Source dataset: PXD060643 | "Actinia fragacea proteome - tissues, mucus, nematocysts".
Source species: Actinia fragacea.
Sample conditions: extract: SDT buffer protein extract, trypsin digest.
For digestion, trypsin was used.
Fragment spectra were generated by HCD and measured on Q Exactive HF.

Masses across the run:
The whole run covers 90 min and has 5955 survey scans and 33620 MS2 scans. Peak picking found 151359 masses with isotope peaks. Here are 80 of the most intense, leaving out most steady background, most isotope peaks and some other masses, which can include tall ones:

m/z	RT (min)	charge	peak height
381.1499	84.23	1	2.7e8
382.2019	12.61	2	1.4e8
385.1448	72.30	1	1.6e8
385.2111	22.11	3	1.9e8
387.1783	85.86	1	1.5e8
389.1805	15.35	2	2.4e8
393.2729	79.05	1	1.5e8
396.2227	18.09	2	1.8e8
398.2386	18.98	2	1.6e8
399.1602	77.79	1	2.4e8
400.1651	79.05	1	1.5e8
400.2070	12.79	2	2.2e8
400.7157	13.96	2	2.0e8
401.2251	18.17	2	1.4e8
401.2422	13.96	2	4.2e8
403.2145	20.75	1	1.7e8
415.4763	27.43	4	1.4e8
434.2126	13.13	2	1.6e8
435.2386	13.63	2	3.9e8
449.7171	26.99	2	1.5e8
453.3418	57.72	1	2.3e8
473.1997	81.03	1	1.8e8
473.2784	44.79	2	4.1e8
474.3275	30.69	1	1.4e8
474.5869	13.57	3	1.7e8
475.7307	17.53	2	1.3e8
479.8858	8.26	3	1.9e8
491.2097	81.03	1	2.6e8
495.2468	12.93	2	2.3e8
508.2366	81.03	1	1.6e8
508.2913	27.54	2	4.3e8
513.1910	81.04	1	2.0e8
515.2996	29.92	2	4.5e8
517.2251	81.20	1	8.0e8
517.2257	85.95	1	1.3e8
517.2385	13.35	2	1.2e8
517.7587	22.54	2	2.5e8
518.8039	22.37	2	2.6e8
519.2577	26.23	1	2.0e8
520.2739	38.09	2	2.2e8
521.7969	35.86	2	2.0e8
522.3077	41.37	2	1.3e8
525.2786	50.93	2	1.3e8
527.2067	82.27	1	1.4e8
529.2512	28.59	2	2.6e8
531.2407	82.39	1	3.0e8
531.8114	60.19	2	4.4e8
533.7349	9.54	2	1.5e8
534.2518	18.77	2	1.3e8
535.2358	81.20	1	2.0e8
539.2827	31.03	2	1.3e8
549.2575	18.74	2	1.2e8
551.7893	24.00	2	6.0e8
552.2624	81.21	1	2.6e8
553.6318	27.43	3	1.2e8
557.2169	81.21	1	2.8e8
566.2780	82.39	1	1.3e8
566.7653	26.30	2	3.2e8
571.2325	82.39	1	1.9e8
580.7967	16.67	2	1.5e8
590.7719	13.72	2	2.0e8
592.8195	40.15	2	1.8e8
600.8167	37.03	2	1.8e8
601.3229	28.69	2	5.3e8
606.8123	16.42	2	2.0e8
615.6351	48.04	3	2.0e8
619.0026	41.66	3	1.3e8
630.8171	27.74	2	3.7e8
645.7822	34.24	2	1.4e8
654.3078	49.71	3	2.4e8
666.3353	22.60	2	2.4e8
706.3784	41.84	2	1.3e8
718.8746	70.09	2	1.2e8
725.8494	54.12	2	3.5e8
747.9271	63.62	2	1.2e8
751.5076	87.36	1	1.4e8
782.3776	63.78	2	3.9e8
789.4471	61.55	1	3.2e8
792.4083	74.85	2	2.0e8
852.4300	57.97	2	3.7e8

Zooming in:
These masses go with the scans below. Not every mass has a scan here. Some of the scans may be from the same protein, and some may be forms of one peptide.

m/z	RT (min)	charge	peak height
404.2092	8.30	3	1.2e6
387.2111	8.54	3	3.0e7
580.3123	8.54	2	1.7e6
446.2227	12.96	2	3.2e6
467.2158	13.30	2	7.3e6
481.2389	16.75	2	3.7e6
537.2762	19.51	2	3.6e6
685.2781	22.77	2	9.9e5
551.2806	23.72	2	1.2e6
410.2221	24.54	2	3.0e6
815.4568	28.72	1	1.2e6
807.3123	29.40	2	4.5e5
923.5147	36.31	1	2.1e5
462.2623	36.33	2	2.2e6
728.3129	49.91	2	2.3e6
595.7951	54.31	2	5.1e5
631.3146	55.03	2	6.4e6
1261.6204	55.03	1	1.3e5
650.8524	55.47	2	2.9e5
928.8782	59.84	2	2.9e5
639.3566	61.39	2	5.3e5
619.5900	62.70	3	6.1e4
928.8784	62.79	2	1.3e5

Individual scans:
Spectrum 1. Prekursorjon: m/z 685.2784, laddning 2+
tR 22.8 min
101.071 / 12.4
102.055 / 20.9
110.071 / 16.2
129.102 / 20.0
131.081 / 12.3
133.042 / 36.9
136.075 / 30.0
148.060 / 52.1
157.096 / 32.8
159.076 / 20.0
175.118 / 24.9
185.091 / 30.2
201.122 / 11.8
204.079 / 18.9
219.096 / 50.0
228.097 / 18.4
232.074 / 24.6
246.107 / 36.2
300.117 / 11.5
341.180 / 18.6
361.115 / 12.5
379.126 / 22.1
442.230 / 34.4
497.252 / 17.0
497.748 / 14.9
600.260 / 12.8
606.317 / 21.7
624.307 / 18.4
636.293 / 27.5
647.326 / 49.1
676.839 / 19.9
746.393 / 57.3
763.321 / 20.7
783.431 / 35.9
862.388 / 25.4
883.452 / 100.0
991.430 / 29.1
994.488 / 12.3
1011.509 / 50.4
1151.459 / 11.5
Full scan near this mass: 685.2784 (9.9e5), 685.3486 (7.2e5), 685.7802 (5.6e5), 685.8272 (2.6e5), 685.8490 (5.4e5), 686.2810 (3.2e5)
Best match: SPDGDKYVEC(cam)AE
Confidence: 99%
From: Myotrophin-like (LOC116307112, A0A6P8J7P5, Actinia tenebrosa)
Annotated peaks:
immonium E	102.055
immonium C(cam)	133.042
immonium Y	136.075
y1	148.060
a2	157.096
b2	185.091
y2	219.096
b3	300.117
y3-18	361.115
y3	379.126
b6	600.260
b7	763.321
b8	862.388
b9	991.430
b10	1151.459

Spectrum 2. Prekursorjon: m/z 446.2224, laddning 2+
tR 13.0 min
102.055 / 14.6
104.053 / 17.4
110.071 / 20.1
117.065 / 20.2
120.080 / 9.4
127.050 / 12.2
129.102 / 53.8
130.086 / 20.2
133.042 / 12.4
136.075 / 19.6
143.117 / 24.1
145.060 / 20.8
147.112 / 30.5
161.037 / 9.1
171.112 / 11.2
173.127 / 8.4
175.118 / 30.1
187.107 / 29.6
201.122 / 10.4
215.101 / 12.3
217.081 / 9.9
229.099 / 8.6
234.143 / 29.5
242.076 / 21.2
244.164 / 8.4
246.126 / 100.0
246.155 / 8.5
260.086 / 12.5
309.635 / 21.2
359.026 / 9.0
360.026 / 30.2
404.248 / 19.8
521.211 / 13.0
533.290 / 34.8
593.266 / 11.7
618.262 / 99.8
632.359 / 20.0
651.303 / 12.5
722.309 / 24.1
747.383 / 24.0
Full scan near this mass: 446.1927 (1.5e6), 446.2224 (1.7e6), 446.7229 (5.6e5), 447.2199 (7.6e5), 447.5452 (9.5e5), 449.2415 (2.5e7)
Best match: GSDVEGISK
Confidence: 99%
From: Uncharacterized protein LOC116307088 (LOC116307088, A0A6P8J0U0, Actinia tenebrosa)
Annotated peaks:
immonium E	102.055
a2	117.065
b2-18	127.050
y1-18	129.102
y1-17	130.086
b2	145.060
y1	147.112
y2	234.143
b3-18	242.076
b3	260.086
y4	404.248
y5	533.290
y6	632.359
y7	747.383

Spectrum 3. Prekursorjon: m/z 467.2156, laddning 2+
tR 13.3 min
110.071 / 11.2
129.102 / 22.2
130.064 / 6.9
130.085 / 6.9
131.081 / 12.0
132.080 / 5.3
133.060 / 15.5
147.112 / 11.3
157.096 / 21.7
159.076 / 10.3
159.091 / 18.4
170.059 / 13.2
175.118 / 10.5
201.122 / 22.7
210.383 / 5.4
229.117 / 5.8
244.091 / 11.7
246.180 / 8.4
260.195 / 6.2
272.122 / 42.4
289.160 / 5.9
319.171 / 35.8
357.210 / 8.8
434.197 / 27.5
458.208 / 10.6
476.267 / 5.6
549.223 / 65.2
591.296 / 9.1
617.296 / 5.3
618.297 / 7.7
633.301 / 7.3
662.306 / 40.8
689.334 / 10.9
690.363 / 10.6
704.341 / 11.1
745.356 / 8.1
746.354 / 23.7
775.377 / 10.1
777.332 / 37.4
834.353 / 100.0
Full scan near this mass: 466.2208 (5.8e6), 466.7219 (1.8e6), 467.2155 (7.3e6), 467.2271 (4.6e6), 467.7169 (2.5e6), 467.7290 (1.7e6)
Best match: VGDIDDSGR
Confidence: 99%
From: 40S ribosomal protein S21 (LOC116293629, A0A6P8HPF4, Actinia tenebrosa)
Annotated peaks:
a2	129.102
b2	157.096
y1	175.118
internal-DI-28	201.122
internal-DI	229.117
b3	272.122
y3	319.171
y4	434.197
precursor-18^2+	458.208
y5	549.223
y6	662.306
y7	777.332
y8	834.353

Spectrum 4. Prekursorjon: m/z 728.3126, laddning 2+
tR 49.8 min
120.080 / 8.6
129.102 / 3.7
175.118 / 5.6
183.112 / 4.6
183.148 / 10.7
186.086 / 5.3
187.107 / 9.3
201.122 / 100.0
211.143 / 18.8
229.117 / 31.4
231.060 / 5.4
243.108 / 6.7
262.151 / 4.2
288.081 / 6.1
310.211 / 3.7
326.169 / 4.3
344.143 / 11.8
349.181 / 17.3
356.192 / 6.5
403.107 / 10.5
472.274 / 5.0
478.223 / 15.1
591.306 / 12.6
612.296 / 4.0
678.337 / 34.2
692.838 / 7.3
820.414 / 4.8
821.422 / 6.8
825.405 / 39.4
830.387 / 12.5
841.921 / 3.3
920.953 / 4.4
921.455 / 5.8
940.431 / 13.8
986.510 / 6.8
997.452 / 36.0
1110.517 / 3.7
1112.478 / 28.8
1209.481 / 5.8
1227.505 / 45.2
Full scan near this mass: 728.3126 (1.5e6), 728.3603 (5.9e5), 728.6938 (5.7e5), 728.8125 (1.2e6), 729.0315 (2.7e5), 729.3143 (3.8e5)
Best match: DLDDGDFSLESSR
Confidence: 99%
From: Calpain-B-like isoform X1 (LOC116292719, A0A6P8HTG6, Actinia tenebrosa)
Annotated peaks:
immonium F	120.080
y1	175.118
a2	201.122
b2	229.117
internal-DD	231.060
y2	262.151
internal-DDG	288.081
b3	344.143
y3	349.181
internal-DDGD	403.107
y4	478.223
y5	591.306
y6	678.337
y7	825.405
y8	940.431
y9	997.452
y10	1112.478
y11	1227.505

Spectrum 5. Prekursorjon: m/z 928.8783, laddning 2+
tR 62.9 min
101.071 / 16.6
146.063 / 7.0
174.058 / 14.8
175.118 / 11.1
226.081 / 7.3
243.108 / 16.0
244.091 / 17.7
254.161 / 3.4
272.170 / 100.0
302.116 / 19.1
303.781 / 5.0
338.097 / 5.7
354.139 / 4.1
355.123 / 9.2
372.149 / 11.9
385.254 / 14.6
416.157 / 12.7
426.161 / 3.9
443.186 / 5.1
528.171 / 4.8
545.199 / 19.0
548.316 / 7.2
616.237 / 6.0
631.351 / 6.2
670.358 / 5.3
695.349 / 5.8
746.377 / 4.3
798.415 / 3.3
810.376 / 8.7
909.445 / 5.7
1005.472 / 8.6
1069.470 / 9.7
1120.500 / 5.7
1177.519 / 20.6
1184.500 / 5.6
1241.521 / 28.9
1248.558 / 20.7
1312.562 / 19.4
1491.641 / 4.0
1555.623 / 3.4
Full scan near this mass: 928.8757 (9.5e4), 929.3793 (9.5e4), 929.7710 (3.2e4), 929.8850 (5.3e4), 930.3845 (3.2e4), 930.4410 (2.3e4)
Best match: (ac)-MQNEAGDC(cam)VDM(ox)YIPR
Confidence: 99%
From: 40S ribosomal protein S21 (LOC116293629, A0A6P8HPF4, Actinia tenebrosa)
Annotated peaks:
immonium Q	101.071
a1	146.063
b1	174.058
y1	175.118
internal-NE-18	226.081
internal-QN	243.108
internal-NE	244.091
y2-18	254.161
y2	272.170
b2	302.116
internal-QNE-18	354.139
internal-QNE	372.149
y3	385.254
b3	416.157
internal-QNEA	443.186
b4-17	528.171
b4	545.199
y4	548.316
b5	616.237
y5-64	631.351
y5	695.349
y6-64	746.377
y6	810.376
y7	909.445
y8-64	1005.472
y8	1069.470
y9-64	1120.500
y10-64	1177.519
y9	1184.500
y10	1241.521
y11-64	1248.558
y11	1312.562
y13-64	1491.641

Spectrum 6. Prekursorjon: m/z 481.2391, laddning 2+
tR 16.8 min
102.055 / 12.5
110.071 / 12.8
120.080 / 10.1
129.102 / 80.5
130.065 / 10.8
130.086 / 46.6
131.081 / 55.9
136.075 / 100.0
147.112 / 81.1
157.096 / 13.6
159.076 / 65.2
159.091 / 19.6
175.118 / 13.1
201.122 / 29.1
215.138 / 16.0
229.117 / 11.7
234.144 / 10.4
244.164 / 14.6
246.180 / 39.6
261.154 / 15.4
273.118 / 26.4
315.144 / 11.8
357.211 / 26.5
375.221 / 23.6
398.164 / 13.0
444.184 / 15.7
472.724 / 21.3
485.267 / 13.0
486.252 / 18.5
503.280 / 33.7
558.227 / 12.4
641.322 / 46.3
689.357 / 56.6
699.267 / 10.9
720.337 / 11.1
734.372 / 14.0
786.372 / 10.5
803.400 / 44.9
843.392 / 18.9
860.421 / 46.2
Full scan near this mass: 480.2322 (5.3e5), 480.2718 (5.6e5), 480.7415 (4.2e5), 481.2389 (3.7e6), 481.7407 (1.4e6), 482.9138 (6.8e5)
Best match: TGNWQEVK
Confidence: 99%
From: glutamate carboxypeptidase II (LOC116305801, A0A6P8IWW8, Actinia tenebrosa)
Annotated peaks:
immonium E	102.055
y1-18	129.102
y1-17	130.086
a2	131.081
y1	147.112
b2	159.076
immonium W	159.091
internal-EV-28	201.122
internal-EV	229.117
y2	246.180
b3	273.118
internal-WQ	315.144
y3-18	357.211
y3	375.221
internal-WQE	444.184
precursor-17^2+	472.724
y4-18	485.267
y4-17	486.252
y4	503.280
internal-NWQE	558.227
y5	689.357
b6-17	699.267
y6-17	786.372
y6	803.400
y7-17	843.392
y7	860.421

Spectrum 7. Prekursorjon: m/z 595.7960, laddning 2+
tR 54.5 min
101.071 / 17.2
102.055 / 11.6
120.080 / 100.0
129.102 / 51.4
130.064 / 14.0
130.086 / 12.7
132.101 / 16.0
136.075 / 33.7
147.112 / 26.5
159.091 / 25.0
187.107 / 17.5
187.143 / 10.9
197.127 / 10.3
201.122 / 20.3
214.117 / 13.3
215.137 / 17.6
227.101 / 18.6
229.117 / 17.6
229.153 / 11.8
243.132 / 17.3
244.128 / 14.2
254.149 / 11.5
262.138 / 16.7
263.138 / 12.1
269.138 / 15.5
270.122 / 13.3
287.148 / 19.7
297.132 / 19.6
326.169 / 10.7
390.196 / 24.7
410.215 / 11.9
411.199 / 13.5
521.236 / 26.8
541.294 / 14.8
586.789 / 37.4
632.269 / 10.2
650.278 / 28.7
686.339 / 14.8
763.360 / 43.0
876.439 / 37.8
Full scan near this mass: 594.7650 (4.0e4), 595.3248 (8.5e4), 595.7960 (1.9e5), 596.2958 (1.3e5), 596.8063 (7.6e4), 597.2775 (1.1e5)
Best match: QWLLEMGADK
Confidence: 99%
From: Myotrophin-like (LOC116307112, A0A6P8J7P5, Actinia tenebrosa)
Annotated peaks:
a1	101.071
immonium E	102.055
y1-18	129.102
y1-17	130.086
y1	147.112
immonium W	159.091
internal-LE-28	215.137
internal-LE	243.132
y2-18	244.128
y2	262.138
a2	287.148
b2-18	297.132
y4	390.196
b3-18	410.215
b3-17	411.199
y5	521.236
precursor-18^2+	586.789
y6-18	632.269
y6	650.278
y7	763.360
y8	876.439

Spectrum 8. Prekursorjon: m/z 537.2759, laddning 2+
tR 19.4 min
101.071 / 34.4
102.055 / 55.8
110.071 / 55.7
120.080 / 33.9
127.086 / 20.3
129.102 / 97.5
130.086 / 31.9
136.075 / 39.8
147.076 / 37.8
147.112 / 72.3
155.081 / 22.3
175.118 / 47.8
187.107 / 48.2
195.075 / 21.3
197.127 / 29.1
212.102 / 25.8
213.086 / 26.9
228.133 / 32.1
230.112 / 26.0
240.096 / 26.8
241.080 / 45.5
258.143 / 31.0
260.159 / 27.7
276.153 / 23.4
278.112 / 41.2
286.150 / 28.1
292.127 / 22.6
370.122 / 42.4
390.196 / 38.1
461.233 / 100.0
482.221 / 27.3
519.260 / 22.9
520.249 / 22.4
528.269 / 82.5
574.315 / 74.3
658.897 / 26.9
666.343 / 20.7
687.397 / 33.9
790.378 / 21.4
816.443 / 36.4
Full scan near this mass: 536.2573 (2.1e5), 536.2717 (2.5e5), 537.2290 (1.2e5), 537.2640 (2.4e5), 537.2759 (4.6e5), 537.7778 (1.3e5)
Best match: QEELLANEK
Confidence: 99%
From: Switch-associated protein 70-like (LOC116303334, A0A6P8IQN5, Actinia tenebrosa)
Annotated peaks:
a1	101.071
immonium E	102.055
y1-18	129.102
y1-17	130.086
y1	147.112
a2	230.112
b2-18	240.096
b2-17	241.080
y2-18	258.143
y2	276.153
b3-17	370.122
y3	390.196
y4	461.233
b4-18	482.221
precursor-18^2+	528.269
y5	574.315
b6-18	666.343
y6	687.397
y7	816.443

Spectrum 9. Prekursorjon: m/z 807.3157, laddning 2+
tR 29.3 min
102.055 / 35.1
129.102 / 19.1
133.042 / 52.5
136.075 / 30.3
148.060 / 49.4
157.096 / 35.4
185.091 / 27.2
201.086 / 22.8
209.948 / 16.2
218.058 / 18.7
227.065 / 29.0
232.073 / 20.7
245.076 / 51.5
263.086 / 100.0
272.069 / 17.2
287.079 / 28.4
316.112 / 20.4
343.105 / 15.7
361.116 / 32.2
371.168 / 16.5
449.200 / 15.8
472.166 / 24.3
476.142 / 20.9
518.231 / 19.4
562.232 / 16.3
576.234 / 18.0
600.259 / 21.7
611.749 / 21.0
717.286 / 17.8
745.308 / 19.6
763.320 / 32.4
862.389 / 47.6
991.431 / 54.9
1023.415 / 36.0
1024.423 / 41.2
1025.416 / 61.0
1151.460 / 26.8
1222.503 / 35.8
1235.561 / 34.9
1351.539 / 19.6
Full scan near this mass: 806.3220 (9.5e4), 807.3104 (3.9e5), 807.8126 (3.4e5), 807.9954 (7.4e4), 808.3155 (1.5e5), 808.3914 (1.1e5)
Compared with scan 1, the neutral mass is about 244.07 Da heavier. The peaks in common include that scan's b2, b6, b7, b8, b9, b10 and y1.
Best match: SPDGDKYVEC(cam)AEDE
Confidence: 99%
From: Myotrophin-like (LOC116307112, A0A6P8J7P5, Actinia tenebrosa)
Annotated peaks:
immonium E	102.055
immonium C(cam)	133.042
immonium Y	136.075
y1	148.060
a2	157.096
b2	185.091
internal-AE	201.086
internal-C(cam)A	232.073
y2-18	245.076
y2	263.086
internal-AED	316.112
internal-EC(cam)A-18	343.105
internal-EC(cam)A	361.116
b5	472.166
internal-C(cam)AED	476.142
b10^2+	576.234
b6	600.259
b11^2+	611.749
b7-18	745.308
b7	763.320
b8	862.389
b9	991.431
b10	1151.460
b11	1222.503
b12	1351.539

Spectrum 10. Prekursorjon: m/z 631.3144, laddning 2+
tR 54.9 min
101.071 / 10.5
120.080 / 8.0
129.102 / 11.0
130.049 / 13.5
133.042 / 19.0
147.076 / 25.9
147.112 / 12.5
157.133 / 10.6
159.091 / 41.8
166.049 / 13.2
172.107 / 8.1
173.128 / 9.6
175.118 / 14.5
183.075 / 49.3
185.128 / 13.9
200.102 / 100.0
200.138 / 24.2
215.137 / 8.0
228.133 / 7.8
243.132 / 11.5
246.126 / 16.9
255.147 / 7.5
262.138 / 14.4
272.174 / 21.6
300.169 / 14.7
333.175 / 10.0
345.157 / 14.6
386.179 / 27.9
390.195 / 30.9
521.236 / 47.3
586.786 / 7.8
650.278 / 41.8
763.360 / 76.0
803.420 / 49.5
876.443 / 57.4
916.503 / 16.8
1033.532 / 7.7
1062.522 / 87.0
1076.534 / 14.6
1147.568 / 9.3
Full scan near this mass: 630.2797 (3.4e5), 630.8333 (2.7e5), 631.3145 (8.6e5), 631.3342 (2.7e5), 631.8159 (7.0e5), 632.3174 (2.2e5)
Relative to scan 7, the neutral mass is about 71.04 Da heavier. Shared peaks include scan 7's y1, y2, y4, y5, y6, y7 and y8.
Best match: AQWLLEMGADK
Confidence: 99%
From: Myotrophin-like (LOC116307112, A0A6P8J7P5, Actinia tenebrosa)
Annotated peaks:
immonium Q	101.071
y1-18	129.102
y1	147.112
immonium W	159.091
a2	172.107
b2-17	183.075
b2	200.102
internal-LE-28	215.137
internal-LE	243.132
y2	262.138
internal-WL-28	272.174
internal-WL	300.169
y3	333.175
b3	386.179
y4	390.195
y5	521.236
y10-18^2+	586.786
y6	650.278
y7	763.360
y8	876.443
y9	1062.522

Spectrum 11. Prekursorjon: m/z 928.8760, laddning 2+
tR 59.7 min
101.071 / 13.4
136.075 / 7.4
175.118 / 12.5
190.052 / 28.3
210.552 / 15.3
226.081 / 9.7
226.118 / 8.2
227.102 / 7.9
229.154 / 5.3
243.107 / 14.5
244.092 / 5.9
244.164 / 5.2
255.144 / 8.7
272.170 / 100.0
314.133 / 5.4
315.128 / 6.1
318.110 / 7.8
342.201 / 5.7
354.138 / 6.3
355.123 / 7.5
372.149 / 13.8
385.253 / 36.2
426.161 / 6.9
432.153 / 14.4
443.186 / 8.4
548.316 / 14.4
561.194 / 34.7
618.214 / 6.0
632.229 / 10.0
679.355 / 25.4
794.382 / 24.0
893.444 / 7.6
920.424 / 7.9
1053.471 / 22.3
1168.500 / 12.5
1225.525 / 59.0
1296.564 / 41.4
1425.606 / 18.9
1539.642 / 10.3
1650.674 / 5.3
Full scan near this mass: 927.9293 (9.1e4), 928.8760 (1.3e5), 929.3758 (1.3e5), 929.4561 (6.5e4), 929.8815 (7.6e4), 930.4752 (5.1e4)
The same precursor as scan 5, but 3 min earlier. A modification may sit on another residue here, which would move the fragments between the two sites. The peaks in common include that scan's y1, y2, y3 and y4.
Best match: (ac)-M(ox)QNEAGDC(cam)VDMYIPR
Confidence: 90%
From: 40S ribosomal protein S21 (LOC116293629, A0A6P8HPF4, Actinia tenebrosa)
Annotated peaks:
immonium Q	101.071
immonium Y	136.075
y1	175.118
b1	190.052
internal-NE-18	226.081
internal-QN	243.107
internal-NE	244.092
y2-17	255.144
y2	272.170
internal-NEA	315.128
b2	318.110
internal-QNE-18	354.138
internal-QNE	372.149
y3	385.253
b3	432.153
internal-QNEA	443.186
y4	548.316
b4	561.194
b5	632.229
y5	679.355
y6	794.382
y7	893.444
y8	1053.471
y9	1168.500
y10	1225.525
y11	1296.564
y12	1425.606
y13	1539.642
y14-17	1650.674

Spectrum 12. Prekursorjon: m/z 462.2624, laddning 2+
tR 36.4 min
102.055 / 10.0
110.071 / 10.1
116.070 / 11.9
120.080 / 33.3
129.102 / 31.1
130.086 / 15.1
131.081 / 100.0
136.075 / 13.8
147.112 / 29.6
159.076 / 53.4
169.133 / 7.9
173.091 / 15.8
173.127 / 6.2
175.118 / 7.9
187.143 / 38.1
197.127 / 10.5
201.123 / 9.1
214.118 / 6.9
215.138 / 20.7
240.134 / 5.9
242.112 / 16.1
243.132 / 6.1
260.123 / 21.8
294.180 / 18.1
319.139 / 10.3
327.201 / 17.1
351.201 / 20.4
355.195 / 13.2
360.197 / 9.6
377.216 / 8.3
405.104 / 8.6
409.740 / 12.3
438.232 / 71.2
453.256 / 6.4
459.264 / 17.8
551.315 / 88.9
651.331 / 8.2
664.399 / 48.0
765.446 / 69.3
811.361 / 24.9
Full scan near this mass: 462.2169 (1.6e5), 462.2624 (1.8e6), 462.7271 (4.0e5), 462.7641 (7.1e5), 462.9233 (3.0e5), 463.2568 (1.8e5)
Best match: SATLLSGFK
Confidence: 99%
From: glutamate carboxypeptidase II (LOC116305801, A0A6P8IWW8, Actinia tenebrosa)
Annotated peaks:
immonium F	120.080
y1-18	129.102
y1-17	130.086
a2	131.081
y1	147.112
b2	159.076
internal-AT	173.091
internal-LS-28	173.127
internal-TL-28	187.143
internal-TL-18	197.127
internal-LS	201.123
internal-TL	215.138
b3-18	242.112
b3	260.123
y2	294.180
y3	351.201
b4-18	355.195
y8-18^2+	409.740
y4	438.232
precursor-18^2+	453.256
y5	551.315
y6	664.399
y7	765.446

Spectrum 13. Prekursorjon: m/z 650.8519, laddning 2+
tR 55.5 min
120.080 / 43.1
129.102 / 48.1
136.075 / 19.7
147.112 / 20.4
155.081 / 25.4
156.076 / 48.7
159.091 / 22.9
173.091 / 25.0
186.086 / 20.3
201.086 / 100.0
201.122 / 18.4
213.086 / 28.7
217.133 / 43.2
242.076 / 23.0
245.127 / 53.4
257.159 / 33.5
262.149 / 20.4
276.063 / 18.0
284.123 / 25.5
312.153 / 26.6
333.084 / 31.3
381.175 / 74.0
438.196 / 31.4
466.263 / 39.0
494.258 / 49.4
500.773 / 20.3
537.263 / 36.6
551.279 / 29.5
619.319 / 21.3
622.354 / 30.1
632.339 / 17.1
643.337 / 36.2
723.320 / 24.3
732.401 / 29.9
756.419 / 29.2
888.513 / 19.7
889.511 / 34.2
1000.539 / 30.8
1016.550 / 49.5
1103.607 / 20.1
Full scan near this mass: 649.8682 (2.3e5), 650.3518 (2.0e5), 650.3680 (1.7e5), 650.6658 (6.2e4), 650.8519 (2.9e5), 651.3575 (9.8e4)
Best match: AGGVGNLLC(cam)QLAK
Confidence: 90%
From: Uncharacterized protein LOC116307088 (LOC116307088, A0A6P8J0U0, Actinia tenebrosa)
Annotated peaks:
y1-18	129.102
y1	147.112
b3	186.086
y2-17	201.122
y5	619.319
y6	732.401
y9	1016.550

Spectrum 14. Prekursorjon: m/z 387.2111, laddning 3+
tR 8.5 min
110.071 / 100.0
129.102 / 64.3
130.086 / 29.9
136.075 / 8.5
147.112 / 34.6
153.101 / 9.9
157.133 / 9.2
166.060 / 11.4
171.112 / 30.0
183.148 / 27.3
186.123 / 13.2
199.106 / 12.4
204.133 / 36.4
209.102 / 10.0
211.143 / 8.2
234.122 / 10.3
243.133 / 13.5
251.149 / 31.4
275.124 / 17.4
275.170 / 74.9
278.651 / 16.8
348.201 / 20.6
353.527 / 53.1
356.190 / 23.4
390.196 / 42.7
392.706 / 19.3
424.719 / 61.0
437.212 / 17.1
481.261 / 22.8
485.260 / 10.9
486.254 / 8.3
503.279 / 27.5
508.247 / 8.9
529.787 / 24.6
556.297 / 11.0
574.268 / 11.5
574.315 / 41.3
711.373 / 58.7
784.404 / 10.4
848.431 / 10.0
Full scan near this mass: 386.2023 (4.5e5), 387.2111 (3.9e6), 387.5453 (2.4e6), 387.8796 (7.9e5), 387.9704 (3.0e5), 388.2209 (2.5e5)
Best match: TPLHHAIDAGK
Confidence: 99%
From: Myotrophin-like (LOC116307112, A0A6P8J7P5, Actinia tenebrosa)
Annotated peaks:
immonium H	110.071
y1-18	129.102
y1-17	130.086
y1	147.112
a2	171.112
internal-PL-28	183.148
y2-18	186.123
b2	199.106
y2	204.133
internal-HA	209.102
internal-PL	211.143
internal-LH	251.149
internal-HH	275.124
y3	275.170
internal-PLH	348.201
y10^3+	353.527
y7^2+	356.190
y4	390.196
y8^2+	424.719
internal-HAID	437.212
y9^2+	481.261
internal-PLHH	485.260
y5-17	486.254
y5	503.279
y10^2+	529.787
internal-PLHHA	556.297
y6	574.315
y7	711.373
y8	848.431

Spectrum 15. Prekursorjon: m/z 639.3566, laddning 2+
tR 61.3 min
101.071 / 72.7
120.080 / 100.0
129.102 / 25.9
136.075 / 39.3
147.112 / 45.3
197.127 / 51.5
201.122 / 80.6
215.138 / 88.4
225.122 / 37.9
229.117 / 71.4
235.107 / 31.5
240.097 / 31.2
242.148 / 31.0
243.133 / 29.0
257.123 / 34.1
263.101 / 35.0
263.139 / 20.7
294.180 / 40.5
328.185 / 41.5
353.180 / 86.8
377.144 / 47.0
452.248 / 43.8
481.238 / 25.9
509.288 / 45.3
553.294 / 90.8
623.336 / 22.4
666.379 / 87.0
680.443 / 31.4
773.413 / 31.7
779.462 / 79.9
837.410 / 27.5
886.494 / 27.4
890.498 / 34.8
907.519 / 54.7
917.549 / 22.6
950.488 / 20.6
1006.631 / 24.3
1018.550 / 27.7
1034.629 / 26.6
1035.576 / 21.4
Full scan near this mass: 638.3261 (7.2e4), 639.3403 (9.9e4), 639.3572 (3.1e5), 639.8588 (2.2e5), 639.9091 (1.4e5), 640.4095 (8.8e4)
Best match: ELQQLLTSAFK
Confidence: 99%
From: Calpain-B-like isoform X1 (LOC116292719, A0A6P8HTG6, Actinia tenebrosa)
Annotated peaks:
immonium Q	101.071
immonium F	120.080
y1-18	129.102
y1	147.112
a2	215.138
b2-18	225.122
internal-LQ	242.148
b2	243.133
internal-QQ	257.123
y2	294.180
b3-18	353.180
y4	452.248
b4-18	481.238
y9-18^2+	509.288
y5	553.294
y6	666.379
y7	779.462
y8-17	890.498
y8	907.519
y9-17	1018.550
y9	1035.576

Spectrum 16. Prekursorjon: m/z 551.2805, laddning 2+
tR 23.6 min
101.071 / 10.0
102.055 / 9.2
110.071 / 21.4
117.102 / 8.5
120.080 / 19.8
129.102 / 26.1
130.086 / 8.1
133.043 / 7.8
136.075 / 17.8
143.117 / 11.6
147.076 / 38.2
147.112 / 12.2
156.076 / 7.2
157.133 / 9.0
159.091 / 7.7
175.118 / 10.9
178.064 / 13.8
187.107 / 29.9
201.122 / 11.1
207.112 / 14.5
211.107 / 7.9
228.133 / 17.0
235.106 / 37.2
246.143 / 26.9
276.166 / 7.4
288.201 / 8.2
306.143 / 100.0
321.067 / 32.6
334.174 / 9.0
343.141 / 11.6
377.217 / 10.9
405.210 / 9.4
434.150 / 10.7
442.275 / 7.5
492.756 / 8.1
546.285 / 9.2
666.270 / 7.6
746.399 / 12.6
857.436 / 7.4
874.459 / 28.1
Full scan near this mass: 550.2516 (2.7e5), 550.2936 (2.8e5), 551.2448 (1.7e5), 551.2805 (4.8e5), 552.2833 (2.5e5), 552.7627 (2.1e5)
Best match: AENLQEEIR
Confidence: 50%
Close rivals: something else (confidence 50%)
From: Switch-associated protein 70-like (LOC116303334, A0A6P8IQN5, Actinia tenebrosa), if the peptide is right
Annotated peaks:
immonium Q	101.071
immonium E	102.055
y1	175.118
y2	288.201
y4	546.285

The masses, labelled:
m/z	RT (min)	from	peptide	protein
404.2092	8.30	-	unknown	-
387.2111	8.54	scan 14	TPLHHAIDAGK	Myotrophin-like (A0A6P8J7P5)
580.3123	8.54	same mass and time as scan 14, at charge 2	TPLHHAIDAGK	Myotrophin-like (A0A6P8J7P5)
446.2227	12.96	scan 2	GSDVEGISK	Uncharacterized protein LOC116307088 (A0A6P8J0U0)
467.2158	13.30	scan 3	VGDIDDSGR	40S ribosomal protein S21 (A0A6P8HPF4)
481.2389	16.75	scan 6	TGNWQEVK	glutamate carboxypeptidase II (A0A6P8IWW8)
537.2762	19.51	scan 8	QEELLANEK	Switch-associated protein 70-like (A0A6P8IQN5)
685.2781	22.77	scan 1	SPDGDKYVEC(cam)AE	Myotrophin-like (A0A6P8J7P5)
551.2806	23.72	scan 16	AENLQEEIR (only a guess)	Switch-associated protein 70-like (A0A6P8IQN5), if the peptide is right
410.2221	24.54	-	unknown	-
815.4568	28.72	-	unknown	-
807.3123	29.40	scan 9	SPDGDKYVEC(cam)AEDE	Myotrophin-like (A0A6P8J7P5)
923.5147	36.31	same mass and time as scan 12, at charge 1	SATLLSGFK	glutamate carboxypeptidase II (A0A6P8IWW8)
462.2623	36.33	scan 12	SATLLSGFK	glutamate carboxypeptidase II (A0A6P8IWW8)
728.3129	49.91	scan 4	DLDDGDFSLESSR	Calpain-B-like isoform X1 (A0A6P8HTG6)
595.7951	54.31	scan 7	QWLLEMGADK	Myotrophin-like (A0A6P8J7P5)
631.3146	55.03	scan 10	AQWLLEMGADK	Myotrophin-like (A0A6P8J7P5)
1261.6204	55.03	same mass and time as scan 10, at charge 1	AQWLLEMGADK	Myotrophin-like (A0A6P8J7P5)
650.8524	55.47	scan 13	AGGVGNLLC(cam)QLAK	Uncharacterized protein LOC116307088 (A0A6P8J0U0)
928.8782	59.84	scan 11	(ac)-M(ox)QNEAGDC(cam)VDMYIPR	40S ribosomal protein S21 (A0A6P8HPF4)
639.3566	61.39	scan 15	ELQQLLTSAFK	Calpain-B-like isoform X1 (A0A6P8HTG6)
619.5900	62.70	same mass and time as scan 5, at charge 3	(ac)-MQNEAGDC(cam)VDM(ox)YIPR	40S ribosomal protein S21 (A0A6P8HPF4)
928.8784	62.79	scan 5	(ac)-MQNEAGDC(cam)VDM(ox)YIPR	40S ribosomal protein S21 (A0A6P8HPF4)

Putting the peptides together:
- Scans 1, 7, 9, 10 and 14: 5 peptides of Myotrophin-like (LOC116307112, A0A6P8J7P5, Actinia tenebrosa). These scans cover residues 36-46, 83-93 and 97-110 of its 117 residues.
- Scans 2 and 13: 2 peptides of Uncharacterized protein LOC116307088 (LOC116307088, A0A6P8J0U0, Actinia tenebrosa). These scans cover residues 103-111 and 180-192 of its 354 residues.
- Scans 3, 5 and 11: 2 peptides of 40S ribosomal protein S21 (LOC116293629, A0A6P8HPF4, Actinia tenebrosa). These scans cover residues 1-15 and 36-44 of its 84 residues.
- Scans 4 and 15: 2 peptides of Calpain-B-like isoform X1 (LOC116292719, A0A6P8HTG6, Actinia tenebrosa). These scans cover residues 526-536 and 538-550 of its 671 residues.
- Scans 6 and 12: 2 peptides of glutamate carboxypeptidase II (LOC116305801, A0A6P8IWW8, Actinia tenebrosa). These scans cover residues 604-612 and 719-726 of its 747 residues.